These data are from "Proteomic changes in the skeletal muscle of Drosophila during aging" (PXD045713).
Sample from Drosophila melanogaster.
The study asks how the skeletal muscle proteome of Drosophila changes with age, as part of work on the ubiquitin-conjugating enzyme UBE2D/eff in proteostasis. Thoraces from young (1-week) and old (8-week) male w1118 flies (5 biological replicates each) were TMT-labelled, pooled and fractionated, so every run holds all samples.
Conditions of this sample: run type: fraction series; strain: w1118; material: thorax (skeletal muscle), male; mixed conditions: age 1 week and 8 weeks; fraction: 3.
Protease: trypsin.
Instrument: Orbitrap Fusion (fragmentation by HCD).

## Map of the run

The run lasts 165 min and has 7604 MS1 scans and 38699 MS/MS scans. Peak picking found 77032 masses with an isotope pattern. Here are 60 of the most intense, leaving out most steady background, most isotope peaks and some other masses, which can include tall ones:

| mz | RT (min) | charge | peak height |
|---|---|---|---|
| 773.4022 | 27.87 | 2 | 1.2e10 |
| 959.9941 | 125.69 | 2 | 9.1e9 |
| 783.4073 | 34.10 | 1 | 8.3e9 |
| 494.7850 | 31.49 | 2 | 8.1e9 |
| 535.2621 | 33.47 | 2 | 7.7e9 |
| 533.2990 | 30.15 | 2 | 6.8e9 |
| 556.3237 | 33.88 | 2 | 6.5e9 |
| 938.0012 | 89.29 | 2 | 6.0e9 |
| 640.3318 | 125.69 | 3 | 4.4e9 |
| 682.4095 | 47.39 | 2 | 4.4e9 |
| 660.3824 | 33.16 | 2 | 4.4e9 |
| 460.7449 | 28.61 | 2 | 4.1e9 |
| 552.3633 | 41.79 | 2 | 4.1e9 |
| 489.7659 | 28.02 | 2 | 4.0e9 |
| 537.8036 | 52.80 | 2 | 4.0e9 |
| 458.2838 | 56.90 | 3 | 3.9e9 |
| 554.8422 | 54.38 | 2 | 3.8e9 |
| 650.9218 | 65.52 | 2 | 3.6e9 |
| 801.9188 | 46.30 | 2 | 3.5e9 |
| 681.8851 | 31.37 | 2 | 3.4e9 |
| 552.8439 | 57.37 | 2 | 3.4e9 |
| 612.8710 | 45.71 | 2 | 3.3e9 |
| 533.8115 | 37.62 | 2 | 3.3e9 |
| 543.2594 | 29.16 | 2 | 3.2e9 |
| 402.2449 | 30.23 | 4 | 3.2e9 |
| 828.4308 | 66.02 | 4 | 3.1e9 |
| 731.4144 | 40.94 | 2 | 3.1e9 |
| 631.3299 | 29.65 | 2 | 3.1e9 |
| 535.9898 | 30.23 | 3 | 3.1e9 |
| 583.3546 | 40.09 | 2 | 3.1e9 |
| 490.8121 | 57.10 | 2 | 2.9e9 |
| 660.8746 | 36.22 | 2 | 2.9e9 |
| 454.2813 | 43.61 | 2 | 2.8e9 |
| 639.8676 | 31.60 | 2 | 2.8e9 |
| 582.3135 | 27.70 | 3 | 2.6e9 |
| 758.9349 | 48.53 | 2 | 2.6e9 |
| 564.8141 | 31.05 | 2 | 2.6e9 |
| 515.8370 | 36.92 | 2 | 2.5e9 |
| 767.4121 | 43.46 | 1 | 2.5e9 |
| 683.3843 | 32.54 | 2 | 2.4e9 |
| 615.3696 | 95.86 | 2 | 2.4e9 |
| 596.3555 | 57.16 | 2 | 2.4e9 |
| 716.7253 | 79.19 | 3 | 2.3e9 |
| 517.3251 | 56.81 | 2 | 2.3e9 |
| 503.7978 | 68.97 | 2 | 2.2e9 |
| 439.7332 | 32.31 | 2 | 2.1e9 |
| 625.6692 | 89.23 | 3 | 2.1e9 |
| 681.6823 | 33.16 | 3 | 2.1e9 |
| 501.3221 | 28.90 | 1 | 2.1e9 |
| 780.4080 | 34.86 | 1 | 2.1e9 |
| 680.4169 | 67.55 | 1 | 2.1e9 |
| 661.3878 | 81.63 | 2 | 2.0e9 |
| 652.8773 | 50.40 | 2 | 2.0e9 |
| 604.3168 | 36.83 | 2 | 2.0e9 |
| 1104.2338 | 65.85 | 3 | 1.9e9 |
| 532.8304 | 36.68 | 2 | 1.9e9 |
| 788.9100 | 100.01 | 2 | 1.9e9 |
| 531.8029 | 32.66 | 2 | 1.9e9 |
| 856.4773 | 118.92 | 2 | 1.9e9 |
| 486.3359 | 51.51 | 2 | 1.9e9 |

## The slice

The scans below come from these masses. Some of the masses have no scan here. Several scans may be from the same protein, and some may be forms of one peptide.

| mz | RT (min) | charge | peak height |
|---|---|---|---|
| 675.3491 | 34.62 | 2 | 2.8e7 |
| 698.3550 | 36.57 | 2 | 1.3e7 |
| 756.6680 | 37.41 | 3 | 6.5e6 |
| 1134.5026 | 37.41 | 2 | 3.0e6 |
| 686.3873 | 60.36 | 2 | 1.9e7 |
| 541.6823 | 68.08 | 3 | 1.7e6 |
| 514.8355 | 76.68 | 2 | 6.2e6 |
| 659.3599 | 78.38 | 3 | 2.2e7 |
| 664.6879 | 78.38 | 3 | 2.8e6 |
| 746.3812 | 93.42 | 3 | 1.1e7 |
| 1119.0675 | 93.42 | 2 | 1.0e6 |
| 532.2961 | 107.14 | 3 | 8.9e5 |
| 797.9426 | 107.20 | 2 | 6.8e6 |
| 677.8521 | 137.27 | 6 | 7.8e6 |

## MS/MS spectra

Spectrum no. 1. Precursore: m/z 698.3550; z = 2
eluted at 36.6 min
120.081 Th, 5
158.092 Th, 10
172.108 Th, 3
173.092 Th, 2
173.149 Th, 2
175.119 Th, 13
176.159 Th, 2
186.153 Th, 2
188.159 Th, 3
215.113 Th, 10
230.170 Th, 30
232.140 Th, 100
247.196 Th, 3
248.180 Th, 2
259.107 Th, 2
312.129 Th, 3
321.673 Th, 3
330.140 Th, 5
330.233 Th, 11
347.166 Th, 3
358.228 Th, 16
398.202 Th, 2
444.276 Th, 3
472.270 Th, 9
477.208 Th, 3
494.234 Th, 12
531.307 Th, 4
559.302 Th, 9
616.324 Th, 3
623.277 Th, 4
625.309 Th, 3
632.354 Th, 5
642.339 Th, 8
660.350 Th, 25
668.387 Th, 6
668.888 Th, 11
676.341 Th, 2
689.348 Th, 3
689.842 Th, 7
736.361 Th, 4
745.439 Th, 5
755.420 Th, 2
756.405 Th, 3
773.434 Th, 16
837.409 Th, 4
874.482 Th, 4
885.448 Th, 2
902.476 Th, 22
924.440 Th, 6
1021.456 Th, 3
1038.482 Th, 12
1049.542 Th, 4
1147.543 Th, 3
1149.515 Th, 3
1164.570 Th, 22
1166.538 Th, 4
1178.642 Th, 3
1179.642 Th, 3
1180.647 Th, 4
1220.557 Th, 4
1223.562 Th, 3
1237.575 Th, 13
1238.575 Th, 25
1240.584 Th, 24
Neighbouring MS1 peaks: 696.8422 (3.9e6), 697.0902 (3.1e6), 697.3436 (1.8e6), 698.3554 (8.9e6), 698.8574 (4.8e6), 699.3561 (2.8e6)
Labelled peaks: 175.119 [y1] | 232.140 [y2] | 347.166 [y3] | 494.234 [y4] | 623.277 [y5] | 736.361 [y6] | 837.409 [y7] | 924.440 [y8] | 1038.482 [y9] | 358.228 [b1] | 472.270 [b2] | 559.302 [b3] | 660.350 [b4] | 773.434 [b5] | 902.476 [b6] | 1049.542 [b7] | 1164.570 [b8] | 158.092 [y1-NH3] | 215.113 [y2-NH3] | 330.140 [y3-NH3] | 477.208 [y4-NH3] | 1021.456 [y9-NH3] | 642.339 [b4-H2O] | 755.420 [b5-H2O] | 756.405 [b5-NH3] | 885.448 [b6-NH3] | 1147.543 [b8-NH3] | 330.233 [a1] | 444.276 [a2] | 531.307 [a3] | 632.354 [a4] | 745.439 [a5] | 874.482 [a6] | 689.348 [prec-H2O^2] | 689.842 [prec-NH3^2] | 120.081 [F immonium] | 230.170 [intact tag]
Putative peptide: (+229.16)-QNSTIEFDGR
Reliability: very strong

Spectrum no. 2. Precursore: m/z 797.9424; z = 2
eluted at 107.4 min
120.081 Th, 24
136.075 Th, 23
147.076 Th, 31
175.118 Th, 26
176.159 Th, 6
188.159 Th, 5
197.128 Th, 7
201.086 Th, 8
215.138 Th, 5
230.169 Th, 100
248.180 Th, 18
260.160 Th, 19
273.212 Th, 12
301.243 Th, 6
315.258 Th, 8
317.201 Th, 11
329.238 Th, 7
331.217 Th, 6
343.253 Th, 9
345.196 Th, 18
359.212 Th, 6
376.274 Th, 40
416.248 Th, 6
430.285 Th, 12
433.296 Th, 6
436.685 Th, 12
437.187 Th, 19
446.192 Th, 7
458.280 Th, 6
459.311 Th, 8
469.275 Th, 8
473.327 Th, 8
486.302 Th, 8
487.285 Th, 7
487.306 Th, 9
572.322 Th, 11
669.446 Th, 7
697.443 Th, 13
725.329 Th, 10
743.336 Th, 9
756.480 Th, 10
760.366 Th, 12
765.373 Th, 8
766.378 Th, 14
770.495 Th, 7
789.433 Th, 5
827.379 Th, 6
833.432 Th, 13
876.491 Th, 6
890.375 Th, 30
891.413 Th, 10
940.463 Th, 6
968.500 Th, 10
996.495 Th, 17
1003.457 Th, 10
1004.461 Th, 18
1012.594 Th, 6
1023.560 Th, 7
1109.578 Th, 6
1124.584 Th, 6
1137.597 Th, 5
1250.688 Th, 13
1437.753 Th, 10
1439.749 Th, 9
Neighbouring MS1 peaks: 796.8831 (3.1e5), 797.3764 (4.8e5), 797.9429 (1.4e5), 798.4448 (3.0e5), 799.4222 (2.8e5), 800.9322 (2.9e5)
Labelled peaks: 175.118 [y1] | 486.302 [y4] | 876.491 [y8] | 1023.560 [y9] | 1137.597 [y10] | 1250.688 [y11] | 345.196 [b1] | 458.280 [b2] | 572.322 [b3] | 833.432 [b6] | 996.495 [b7] | 1109.578 [b8] | 469.275 [y4-NH3] | 317.201 [a1] | 430.285 [a2] | 968.500 [a7] | 789.433 [prec-NH3^2] | 120.081 [F immonium] | 136.075 [Y immonium] | 230.169 [intact tag]
Putative peptide: (+229.16)-DLNFGGYIPTLR
Reliability: very strong

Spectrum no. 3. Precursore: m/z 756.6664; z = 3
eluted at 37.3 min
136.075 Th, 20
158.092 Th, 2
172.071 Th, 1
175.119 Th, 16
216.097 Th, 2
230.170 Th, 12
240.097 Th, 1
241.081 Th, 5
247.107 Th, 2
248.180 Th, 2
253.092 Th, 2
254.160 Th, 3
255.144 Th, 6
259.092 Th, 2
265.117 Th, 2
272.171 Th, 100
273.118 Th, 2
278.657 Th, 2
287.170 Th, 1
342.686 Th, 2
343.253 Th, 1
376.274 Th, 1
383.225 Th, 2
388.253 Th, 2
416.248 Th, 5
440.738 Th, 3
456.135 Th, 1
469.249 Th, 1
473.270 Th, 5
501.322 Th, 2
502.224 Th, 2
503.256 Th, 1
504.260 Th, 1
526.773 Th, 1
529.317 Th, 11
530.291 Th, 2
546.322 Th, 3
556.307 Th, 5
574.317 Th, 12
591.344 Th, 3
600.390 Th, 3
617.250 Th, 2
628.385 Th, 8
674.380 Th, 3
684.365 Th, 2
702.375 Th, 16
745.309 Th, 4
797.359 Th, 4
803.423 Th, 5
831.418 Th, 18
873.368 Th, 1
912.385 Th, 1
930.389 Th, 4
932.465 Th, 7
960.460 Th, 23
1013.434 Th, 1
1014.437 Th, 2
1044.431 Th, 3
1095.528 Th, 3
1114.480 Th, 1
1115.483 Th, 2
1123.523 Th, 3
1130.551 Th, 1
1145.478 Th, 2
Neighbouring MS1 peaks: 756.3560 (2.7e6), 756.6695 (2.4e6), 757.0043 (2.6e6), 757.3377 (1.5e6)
Labelled peaks: 175.119 [y1] | 272.171 [y2] | 502.224 [y4] | 617.250 [y5] | 745.309 [y6] | 873.368 [y7] | 930.389 [y8] | 1044.431 [y9] | 1145.478 [y10] | 416.248 [b1] | 473.270 [b2] | 574.317 [b3] | 702.375 [b4] | 831.418 [b5] | 960.460 [b6] | 1123.523 [b7] | 158.092 [y1-NH3] | 254.160 [y2-H2O] | 255.144 [y2-NH3] | 912.385 [y8-H2O] | 556.307 [b3-H2O] | 684.365 [b4-H2O] | 388.253 [a1] | 546.322 [a3] | 674.380 [a4] | 803.423 [a5] | 932.465 [a6] | 1095.528 [a7] | 172.071 [internal NG] | 216.097 [internal TN] | 241.081 [internal EE-H2O] | 247.107 [internal YT-H2O] | 259.092 [internal EE] | 265.117 [internal YT] | 273.118 [internal TNG] | 136.075 [Y immonium] | 230.170 [intact tag]
Putative peptide: (+229.16)-WGTQEEYTNGQQDDDPR
Reliability: strong

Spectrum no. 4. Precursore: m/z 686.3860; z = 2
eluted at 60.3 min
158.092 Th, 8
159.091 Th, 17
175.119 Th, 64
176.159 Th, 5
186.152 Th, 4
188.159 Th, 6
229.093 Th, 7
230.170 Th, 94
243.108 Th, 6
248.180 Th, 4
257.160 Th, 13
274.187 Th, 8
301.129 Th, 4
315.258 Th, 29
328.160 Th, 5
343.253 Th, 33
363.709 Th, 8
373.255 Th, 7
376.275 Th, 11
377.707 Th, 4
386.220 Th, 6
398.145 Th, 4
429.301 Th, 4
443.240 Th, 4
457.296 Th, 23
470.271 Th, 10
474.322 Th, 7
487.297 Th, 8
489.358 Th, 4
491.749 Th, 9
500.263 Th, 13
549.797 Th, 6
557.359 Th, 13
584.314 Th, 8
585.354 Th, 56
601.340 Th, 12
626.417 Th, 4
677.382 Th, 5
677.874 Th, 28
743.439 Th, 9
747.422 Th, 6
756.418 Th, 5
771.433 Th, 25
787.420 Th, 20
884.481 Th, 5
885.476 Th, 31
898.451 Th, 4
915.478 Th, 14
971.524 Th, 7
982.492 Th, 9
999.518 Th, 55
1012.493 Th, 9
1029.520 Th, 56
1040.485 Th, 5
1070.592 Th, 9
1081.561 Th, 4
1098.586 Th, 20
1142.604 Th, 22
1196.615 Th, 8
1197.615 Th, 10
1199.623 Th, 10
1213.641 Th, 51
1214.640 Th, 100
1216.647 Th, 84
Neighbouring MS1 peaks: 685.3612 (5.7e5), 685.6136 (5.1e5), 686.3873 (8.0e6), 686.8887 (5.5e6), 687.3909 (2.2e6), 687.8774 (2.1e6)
Labelled peaks: 175.119 [y1] | 274.187 [y2] | 373.255 [y3] | 487.297 [y4] | 601.340 [y5] | 787.420 [y6] | 915.478 [y7] | 1029.520 [y8] | 343.253 [b1] | 457.296 [b2] | 585.354 [b3] | 771.433 [b4] | 885.476 [b5] | 999.518 [b6] | 1098.586 [b7] | 158.092 [y1-NH3] | 257.160 [y2-NH3] | 470.271 [y4-NH3] | 584.314 [y5-NH3] | 898.451 [y7-NH3] | 1012.493 [y8-NH3] | 982.492 [b6-NH3] | 1081.561 [b7-NH3] | 315.258 [a1] | 429.301 [a2] | 557.359 [a3] | 743.439 [a4] | 971.524 [a6] | 1070.592 [a7] | 677.382 [prec-H2O^2] | 677.874 [prec-NH3^2] | 229.093 [internal NN] | 243.108 [internal NQ] | 301.129 [internal WN] | 328.160 [internal NNV] | 159.091 [W immonium] | 230.170 [intact tag]
Putative peptide: (+229.16)-LNQWNNVVR
Reliability: very strong

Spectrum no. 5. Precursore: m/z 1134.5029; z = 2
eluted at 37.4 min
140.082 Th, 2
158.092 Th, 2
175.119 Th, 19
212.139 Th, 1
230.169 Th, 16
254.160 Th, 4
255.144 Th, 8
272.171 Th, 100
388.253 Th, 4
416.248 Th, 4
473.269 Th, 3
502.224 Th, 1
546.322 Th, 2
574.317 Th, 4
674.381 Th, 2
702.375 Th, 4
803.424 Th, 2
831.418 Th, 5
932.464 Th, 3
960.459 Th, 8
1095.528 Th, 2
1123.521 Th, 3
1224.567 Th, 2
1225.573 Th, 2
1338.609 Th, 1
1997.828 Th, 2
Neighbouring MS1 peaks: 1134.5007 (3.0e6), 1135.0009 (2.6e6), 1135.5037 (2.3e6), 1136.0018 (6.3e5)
The same neutral mass as scan 3, in a different charge state and at about the same time. Shared peaks include scan 3's b3, b4, b5, b6, b7, y1, y2 and y4.
Labelled peaks: 175.119 [y1] | 272.171 [y2] | 502.224 [y4] | 416.248 [b1] | 473.269 [b2] | 574.317 [b3] | 702.375 [b4] | 831.418 [b5] | 960.459 [b6] | 1123.521 [b7] | 1224.567 [b8] | 1338.609 [b9] | 158.092 [y1-NH3] | 254.160 [y2-H2O] | 255.144 [y2-NH3] | 388.253 [a1] | 546.322 [a3] | 674.381 [a4] | 803.424 [a5] | 932.464 [a6] | 1095.528 [a7] | 230.169 [intact tag] | 1225.573 [b8 M+1]
Putative peptide: (+229.16)-WGTQEEYTNGQQDDDPR
Reliability: very strong

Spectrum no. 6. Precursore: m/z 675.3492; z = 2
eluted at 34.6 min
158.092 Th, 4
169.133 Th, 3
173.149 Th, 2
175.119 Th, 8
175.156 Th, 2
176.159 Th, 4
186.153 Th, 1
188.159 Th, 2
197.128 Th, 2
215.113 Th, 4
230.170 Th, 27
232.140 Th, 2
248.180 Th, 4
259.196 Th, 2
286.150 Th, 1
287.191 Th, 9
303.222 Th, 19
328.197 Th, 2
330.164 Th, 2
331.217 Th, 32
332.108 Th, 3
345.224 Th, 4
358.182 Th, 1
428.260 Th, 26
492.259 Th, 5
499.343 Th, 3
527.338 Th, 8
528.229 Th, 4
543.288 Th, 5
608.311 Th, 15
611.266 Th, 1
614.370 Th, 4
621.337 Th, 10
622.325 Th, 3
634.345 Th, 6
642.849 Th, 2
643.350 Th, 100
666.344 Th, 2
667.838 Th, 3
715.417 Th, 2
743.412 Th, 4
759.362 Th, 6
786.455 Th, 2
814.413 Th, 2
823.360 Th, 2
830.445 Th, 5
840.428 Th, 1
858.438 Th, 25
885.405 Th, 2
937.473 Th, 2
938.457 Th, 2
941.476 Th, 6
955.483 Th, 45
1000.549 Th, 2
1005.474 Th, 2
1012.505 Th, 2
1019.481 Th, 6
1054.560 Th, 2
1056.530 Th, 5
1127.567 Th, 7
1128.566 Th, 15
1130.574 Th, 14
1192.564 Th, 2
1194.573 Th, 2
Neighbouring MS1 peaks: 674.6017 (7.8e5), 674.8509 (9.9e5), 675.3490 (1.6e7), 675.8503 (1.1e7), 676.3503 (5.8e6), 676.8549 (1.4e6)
Labelled peaks: 175.119 [y1] | 232.140 [y2] | 345.224 [y3] | 492.259 [y4] | 823.360 [y7] | 1019.481 [y9] | 331.217 [b1] | 527.338 [b3] | 614.370 [b4] | 743.412 [b5] | 858.438 [b6] | 1005.474 [b7] | 158.092 [y1-NH3] | 215.113 [y2-NH3] | 328.197 [y3-NH3] | 428.260 [y4-CH4SO] | 543.288 [y5-CH4SO] | 759.362 [y7-CH4SO] | 955.483 [y9-CH4SO] | 840.428 [b6-H2O] | 941.476 [b7-CH4SO] | 1054.560 [b8-CH4SO] | 303.222 [a1] | 499.343 [a3] | 715.417 [a5] | 830.445 [a6] | 643.350 [prec-CH4SO^2] | 666.344 [prec-H2O^2] | 332.108 [internal SED] | 528.229 [internal PVSED] | 230.170 [intact tag]
Putative peptide: (+229.16)-TPVSEDM(+15.99)LGR
Reliability: very strong

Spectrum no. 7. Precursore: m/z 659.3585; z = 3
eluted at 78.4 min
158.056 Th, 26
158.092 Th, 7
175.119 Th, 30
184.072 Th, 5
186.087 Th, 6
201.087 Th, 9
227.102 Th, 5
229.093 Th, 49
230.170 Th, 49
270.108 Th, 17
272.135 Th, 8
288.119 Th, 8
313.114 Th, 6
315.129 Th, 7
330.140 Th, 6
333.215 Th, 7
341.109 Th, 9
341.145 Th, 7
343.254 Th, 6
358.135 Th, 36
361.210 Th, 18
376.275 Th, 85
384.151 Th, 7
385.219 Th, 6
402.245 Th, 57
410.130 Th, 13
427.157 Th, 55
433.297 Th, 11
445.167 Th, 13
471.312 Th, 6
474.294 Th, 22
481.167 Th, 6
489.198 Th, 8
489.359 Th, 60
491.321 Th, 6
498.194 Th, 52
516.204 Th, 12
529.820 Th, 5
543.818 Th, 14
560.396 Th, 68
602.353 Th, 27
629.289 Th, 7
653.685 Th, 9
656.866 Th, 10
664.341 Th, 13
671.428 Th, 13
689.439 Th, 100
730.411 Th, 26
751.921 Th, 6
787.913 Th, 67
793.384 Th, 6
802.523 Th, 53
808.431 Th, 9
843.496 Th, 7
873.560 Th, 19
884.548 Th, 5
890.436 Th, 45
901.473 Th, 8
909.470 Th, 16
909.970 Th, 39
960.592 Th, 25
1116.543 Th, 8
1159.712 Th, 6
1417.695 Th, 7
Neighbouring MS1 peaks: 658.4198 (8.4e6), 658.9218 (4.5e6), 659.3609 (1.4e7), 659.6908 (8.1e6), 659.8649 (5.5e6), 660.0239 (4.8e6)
Labelled peaks: 175.119 [y1] | 402.245 [y3] | 664.341 [y5] | 793.384 [y6] | 890.436 [y7] | 808.431 [y13^2] | 361.210 [b1] | 474.294 [b2] | 602.353 [b3] | 730.411 [b4] | 843.496 [b5] | 543.818 [b7^2] | 656.866 [b9^2] | 787.913 [b11^2] | 901.473 [b13^2] | 158.092 [y1-NH3] | 272.135 [y2-NH3] | 385.219 [y3-NH3] | 1116.543 [y9-NH3] | 333.215 [a1] | 653.685 [prec-NH3^3] | 489.198 [internal PEFD] | 230.170 [intact tag]
Putative peptide: (+229.16)-MLQQLSRPEFDLNR
Reliability: very strong

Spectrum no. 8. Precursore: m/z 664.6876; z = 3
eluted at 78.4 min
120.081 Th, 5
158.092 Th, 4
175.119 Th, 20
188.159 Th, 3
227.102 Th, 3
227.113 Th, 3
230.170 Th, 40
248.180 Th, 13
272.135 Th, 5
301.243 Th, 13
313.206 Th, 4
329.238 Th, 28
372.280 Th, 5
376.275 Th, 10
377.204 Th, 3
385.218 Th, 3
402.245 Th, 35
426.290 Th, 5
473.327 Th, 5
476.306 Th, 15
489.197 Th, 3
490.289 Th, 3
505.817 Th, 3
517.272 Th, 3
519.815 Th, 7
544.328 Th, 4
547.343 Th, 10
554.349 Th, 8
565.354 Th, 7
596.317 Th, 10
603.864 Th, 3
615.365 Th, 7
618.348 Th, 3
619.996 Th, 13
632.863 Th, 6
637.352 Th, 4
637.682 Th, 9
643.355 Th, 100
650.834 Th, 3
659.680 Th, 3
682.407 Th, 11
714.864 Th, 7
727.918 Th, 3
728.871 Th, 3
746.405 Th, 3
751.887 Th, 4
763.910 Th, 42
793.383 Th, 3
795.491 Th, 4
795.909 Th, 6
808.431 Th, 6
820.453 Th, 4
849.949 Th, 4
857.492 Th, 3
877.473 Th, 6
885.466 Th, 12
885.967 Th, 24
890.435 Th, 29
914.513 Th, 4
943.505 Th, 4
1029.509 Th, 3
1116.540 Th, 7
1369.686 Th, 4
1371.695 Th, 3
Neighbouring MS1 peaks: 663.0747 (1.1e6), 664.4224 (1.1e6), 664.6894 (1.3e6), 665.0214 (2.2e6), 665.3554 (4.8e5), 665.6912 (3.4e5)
Relative to scan 7, this peptide measures about 15.99 Da heavier. Shared peaks include that scan's y1, y3, y6, y7 and y13^2. Moved by the same mass, divided by the ion's charge: that scan's b1 to 377.204, b2 to 490.289, b3 to 618.348, b4 to 746.405, b11^2 to 795.909.
Labelled peaks: 175.119 [y1] | 402.245 [y3] | 517.272 [y4] | 793.383 [y6] | 890.435 [y7] | 751.887 [y12^2] | 808.431 [y13^2] | 377.204 [b1] | 490.289 [b2] | 618.348 [b3] | 746.405 [b4] | 795.909 [b11^2] | 158.092 [y1-NH3] | 272.135 [y2-NH3] | 385.218 [y3-NH3] | 1029.509 [y8-NH3] | 1116.540 [y9-NH3] | 426.290 [b2-CH4SO] | 554.349 [b3-CH4SO] | 682.407 [b4-CH4SO] | 795.491 [b5-CH4SO] | 643.355 [prec-CH4SO^3] | 489.197 [internal PEFD] | 120.081 [F immonium] | 230.170 [intact tag]
Putative peptide: (+229.16)-M(+15.99)LQQLSRPEFDLNR
Reliability: very strong

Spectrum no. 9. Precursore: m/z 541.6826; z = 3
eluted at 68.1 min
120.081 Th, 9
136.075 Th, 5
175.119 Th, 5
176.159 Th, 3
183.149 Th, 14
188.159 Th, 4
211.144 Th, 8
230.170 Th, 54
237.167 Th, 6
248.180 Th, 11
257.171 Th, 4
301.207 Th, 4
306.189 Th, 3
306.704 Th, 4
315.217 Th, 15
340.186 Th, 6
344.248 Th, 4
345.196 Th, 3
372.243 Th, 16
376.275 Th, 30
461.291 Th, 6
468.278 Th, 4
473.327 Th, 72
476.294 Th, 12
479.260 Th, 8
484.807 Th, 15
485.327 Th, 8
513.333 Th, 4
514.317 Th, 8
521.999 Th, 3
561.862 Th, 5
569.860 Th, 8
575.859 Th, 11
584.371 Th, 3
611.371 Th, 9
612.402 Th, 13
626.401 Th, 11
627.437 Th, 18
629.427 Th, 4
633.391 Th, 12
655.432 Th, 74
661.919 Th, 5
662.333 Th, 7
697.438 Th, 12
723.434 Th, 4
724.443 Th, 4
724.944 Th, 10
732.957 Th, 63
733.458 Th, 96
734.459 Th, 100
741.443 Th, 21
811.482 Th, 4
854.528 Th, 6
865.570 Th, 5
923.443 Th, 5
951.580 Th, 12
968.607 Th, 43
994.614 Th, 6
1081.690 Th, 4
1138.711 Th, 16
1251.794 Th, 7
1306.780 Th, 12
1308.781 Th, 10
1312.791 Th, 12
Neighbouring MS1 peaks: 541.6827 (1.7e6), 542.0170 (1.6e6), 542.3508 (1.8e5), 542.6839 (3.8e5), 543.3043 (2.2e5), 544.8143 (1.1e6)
Labelled peaks: 376.275 [y1] | 473.327 [y2] | 237.167 [y2^2] | 629.427 [y4] | 315.217 [y4^2] | 514.317 [y7^2] | 865.570 [b6] | 994.614 [b7] | 575.859 [b9^2] | 513.333 [y3-NH3] | 612.402 [y4-NH3] | 306.704 [y4-NH3^2] | 741.443 [y5-NH3] | 854.528 [y6-NH3] | 561.862 [y8-H2O^2] | 230.170 [intact tag]
Putative peptide: (+229.16)-GVPLRLEVGPK(+229.16)
Reliability: weak

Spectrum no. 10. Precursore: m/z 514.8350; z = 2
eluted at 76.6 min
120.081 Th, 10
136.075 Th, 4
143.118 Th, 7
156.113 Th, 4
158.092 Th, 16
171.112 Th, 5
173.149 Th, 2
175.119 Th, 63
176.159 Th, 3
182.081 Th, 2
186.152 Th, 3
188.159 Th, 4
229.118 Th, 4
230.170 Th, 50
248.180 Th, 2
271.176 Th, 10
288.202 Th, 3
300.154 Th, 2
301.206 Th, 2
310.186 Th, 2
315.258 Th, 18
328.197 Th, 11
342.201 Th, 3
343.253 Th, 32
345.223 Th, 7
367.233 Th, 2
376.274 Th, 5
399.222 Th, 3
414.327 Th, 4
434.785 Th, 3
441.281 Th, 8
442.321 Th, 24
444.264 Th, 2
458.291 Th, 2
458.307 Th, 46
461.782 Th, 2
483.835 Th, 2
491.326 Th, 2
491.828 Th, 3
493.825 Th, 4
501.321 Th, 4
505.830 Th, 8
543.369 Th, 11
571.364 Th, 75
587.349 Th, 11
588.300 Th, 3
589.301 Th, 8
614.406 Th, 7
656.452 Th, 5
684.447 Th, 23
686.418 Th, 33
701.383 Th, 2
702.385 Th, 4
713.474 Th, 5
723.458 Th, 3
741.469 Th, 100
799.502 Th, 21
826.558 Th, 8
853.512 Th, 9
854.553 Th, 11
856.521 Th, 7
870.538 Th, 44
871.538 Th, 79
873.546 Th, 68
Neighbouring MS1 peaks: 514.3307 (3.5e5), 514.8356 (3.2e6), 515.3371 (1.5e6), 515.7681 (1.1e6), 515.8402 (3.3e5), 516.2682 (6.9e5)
Labelled peaks: 175.119 [y1] | 288.202 [y2] | 345.223 [y3] | 458.307 [y4] | 587.349 [y5] | 686.418 [y6] | 343.253 [b1] | 442.321 [b2] | 571.364 [b3] | 684.447 [b4] | 741.469 [b5] | 854.553 [b6] | 158.092 [y1-NH3] | 271.176 [y2-NH3] | 328.197 [y3-NH3] | 441.281 [y4-NH3] | 723.458 [b5-H2O] | 315.258 [a1] | 414.327 [a2] | 543.369 [a3] | 656.452 [a4] | 713.474 [a5] | 826.558 [a6] | 505.830 [prec-H2O^2] | 143.118 [internal LG-CO] | 171.112 [internal LG] | 229.118 [internal VE] | 300.154 [internal ELG] | 342.201 [internal VEL] | 399.222 [internal VELG] | 230.170 [intact tag]
Putative peptide: (+229.16)-LVELGIR
Reliability: very strong

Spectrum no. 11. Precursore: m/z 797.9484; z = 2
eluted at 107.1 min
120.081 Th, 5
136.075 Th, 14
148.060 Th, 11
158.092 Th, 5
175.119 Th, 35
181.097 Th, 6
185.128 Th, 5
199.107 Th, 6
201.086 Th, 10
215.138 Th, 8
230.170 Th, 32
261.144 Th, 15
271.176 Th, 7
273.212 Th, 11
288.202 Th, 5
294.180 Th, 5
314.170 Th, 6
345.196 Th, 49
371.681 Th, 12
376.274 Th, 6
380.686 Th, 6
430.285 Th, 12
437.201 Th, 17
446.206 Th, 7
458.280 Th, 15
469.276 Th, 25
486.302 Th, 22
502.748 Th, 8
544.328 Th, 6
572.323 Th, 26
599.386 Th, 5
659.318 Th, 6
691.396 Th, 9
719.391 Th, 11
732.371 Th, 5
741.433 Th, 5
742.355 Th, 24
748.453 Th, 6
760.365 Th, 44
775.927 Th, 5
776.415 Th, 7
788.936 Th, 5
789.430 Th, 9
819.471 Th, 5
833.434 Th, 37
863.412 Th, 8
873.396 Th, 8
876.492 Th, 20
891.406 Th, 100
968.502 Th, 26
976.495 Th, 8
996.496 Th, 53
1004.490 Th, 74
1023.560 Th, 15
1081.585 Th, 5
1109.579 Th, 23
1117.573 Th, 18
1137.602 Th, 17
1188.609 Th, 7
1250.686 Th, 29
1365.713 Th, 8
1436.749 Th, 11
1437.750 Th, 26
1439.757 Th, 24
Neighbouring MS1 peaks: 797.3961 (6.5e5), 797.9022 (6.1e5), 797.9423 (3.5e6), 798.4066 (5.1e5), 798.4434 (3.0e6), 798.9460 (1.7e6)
The same precursor as scan 2 and at about the same time. Recurring here: scan 2's b7, b8, y1, y4, y8, y9, y10 and y11.
Labelled peaks: 175.119 [y1] | 288.202 [y2] | 486.302 [y4] | 599.386 [y5] | 819.471 [y7] | 876.492 [y8] | 1023.560 [y9] | 1137.602 [y10] | 1250.686 [y11] | 345.196 [b1] | 458.280 [b2] | 572.323 [b3] | 719.391 [b4] | 776.415 [b5] | 833.434 [b6] | 996.496 [b7] | 1109.579 [b8] | 158.092 [y1-NH3] | 271.176 [y2-NH3] | 469.276 [y4-NH3] | 430.285 [a2] | 544.328 [a3] | 691.396 [a4] | 968.502 [a7] | 1081.585 [a8] | 788.936 [prec-H2O^2] | 789.430 [prec-NH3^2] | 181.097 [internal PT-H2O] | 199.107 [internal PT] | 215.138 [internal TL] | 120.081 [F immonium] | 136.075 [Y immonium] | 230.170 [intact tag]
Putative peptide: (+229.16)-DLNFGGYIPTLR
Reliability: strong

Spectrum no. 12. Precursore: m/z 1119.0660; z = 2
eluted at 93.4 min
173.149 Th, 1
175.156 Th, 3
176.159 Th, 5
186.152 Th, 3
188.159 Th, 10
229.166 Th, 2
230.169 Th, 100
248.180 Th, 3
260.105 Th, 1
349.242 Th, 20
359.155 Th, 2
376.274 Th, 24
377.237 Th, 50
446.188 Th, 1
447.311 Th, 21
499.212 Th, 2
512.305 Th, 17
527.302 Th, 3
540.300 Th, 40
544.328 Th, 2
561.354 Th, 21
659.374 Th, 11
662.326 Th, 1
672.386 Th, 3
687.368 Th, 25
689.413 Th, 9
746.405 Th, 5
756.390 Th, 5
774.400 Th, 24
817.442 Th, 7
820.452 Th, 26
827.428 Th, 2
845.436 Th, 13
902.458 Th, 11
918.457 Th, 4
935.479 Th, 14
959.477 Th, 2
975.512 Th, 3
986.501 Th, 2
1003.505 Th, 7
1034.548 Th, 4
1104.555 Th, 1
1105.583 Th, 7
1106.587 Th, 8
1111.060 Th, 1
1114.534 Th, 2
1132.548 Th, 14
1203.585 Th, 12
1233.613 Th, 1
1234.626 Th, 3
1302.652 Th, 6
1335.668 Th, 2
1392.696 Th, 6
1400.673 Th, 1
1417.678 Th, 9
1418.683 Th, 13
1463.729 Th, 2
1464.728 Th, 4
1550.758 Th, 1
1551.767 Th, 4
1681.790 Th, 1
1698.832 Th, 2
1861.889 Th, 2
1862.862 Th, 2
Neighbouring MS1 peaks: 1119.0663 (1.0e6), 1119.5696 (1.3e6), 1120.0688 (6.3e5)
Labelled peaks: 376.274 [y1] | 447.311 [y2] | 561.354 [y3] | 689.413 [y4] | 820.452 [y5] | 935.479 [y6] | 1034.548 [y7] | 1105.583 [y8] | 1234.626 [y9] | 1335.668 [y10] | 1392.696 [y11] | 1463.729 [y12] | 1550.758 [y13] | 377.237 [b1] | 540.300 [b2] | 687.368 [b3] | 774.400 [b4] | 845.436 [b5] | 902.458 [b6] | 1003.505 [b7] | 1132.548 [b8] | 1203.585 [b9] | 1302.652 [b10] | 1417.678 [b11] | 544.328 [y3-NH3] | 672.386 [y4-NH3] | 918.457 [y6-NH3] | 756.390 [b4-H2O] | 827.428 [b5-H2O] | 1114.534 [b8-H2O] | 349.242 [a1] | 512.305 [a2] | 659.374 [a3] | 746.405 [a4] | 817.442 [a5] | 975.512 [a7] | 1104.555 [a8] | 260.105 [internal MQ] | 359.155 [internal AGTE] | 230.169 [intact tag] | 1106.587 [y8 M+1] | 1418.683 [b11 M+1]
Putative peptide: (+229.16)-FYFSAGTEAVDMQNAK(+229.16)
Reliability: very strong

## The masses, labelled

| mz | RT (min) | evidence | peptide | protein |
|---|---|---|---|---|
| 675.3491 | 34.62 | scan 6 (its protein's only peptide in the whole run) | (+229.16)-TPVSEDM(+15.99)LGR | Vha55 (rests on one peptide) |
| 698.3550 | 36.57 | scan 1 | (+229.16)-QNSTIEFDGR | Fas2 |
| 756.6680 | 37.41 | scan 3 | (+229.16)-WGTQEEYTNGQQDDDPR | Fas2 |
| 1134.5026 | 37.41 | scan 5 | (+229.16)-WGTQEEYTNGQQDDDPR | Fas2 |
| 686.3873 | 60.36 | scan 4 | (+229.16)-LNQWNNVVR | GluProRS |
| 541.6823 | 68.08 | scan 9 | (+229.16)-GVPLRLEVGPK(+229.16) (uncertain) | GluProRS, if the peptide is right |
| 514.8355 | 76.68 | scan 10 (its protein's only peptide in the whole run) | (+229.16)-LVELGIR | fdl (rests on one peptide) |
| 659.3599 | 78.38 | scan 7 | (+229.16)-MLQQLSRPEFDLNR | nec |
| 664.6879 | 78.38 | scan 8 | (+229.16)-M(+15.99)LQQLSRPEFDLNR | nec |
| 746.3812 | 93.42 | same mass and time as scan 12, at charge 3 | (+229.16)-FYFSAGTEAVDMQNAK(+229.16) | nec |
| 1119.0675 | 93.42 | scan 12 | (+229.16)-FYFSAGTEAVDMQNAK(+229.16) | nec |
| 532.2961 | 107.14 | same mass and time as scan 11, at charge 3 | (+229.16)-DLNFGGYIPTLR | IP22107p (A9UN79) |
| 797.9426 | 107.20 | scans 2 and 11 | (+229.16)-DLNFGGYIPTLR | IP22107p (A9UN79) |
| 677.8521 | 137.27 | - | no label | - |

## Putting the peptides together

- Scans 1, 3 and 5: 2 peptides of Fasciclin-2 (Fas2, P34082). These scans cover residues 358-374 and 848-857 of its 873 residues.
- Scans 7, 8 and 12: 2 peptides of Serpin, putative (nec, Q9U5W7). These scans cover residues 210-225 and 341-354 of its 476 residues.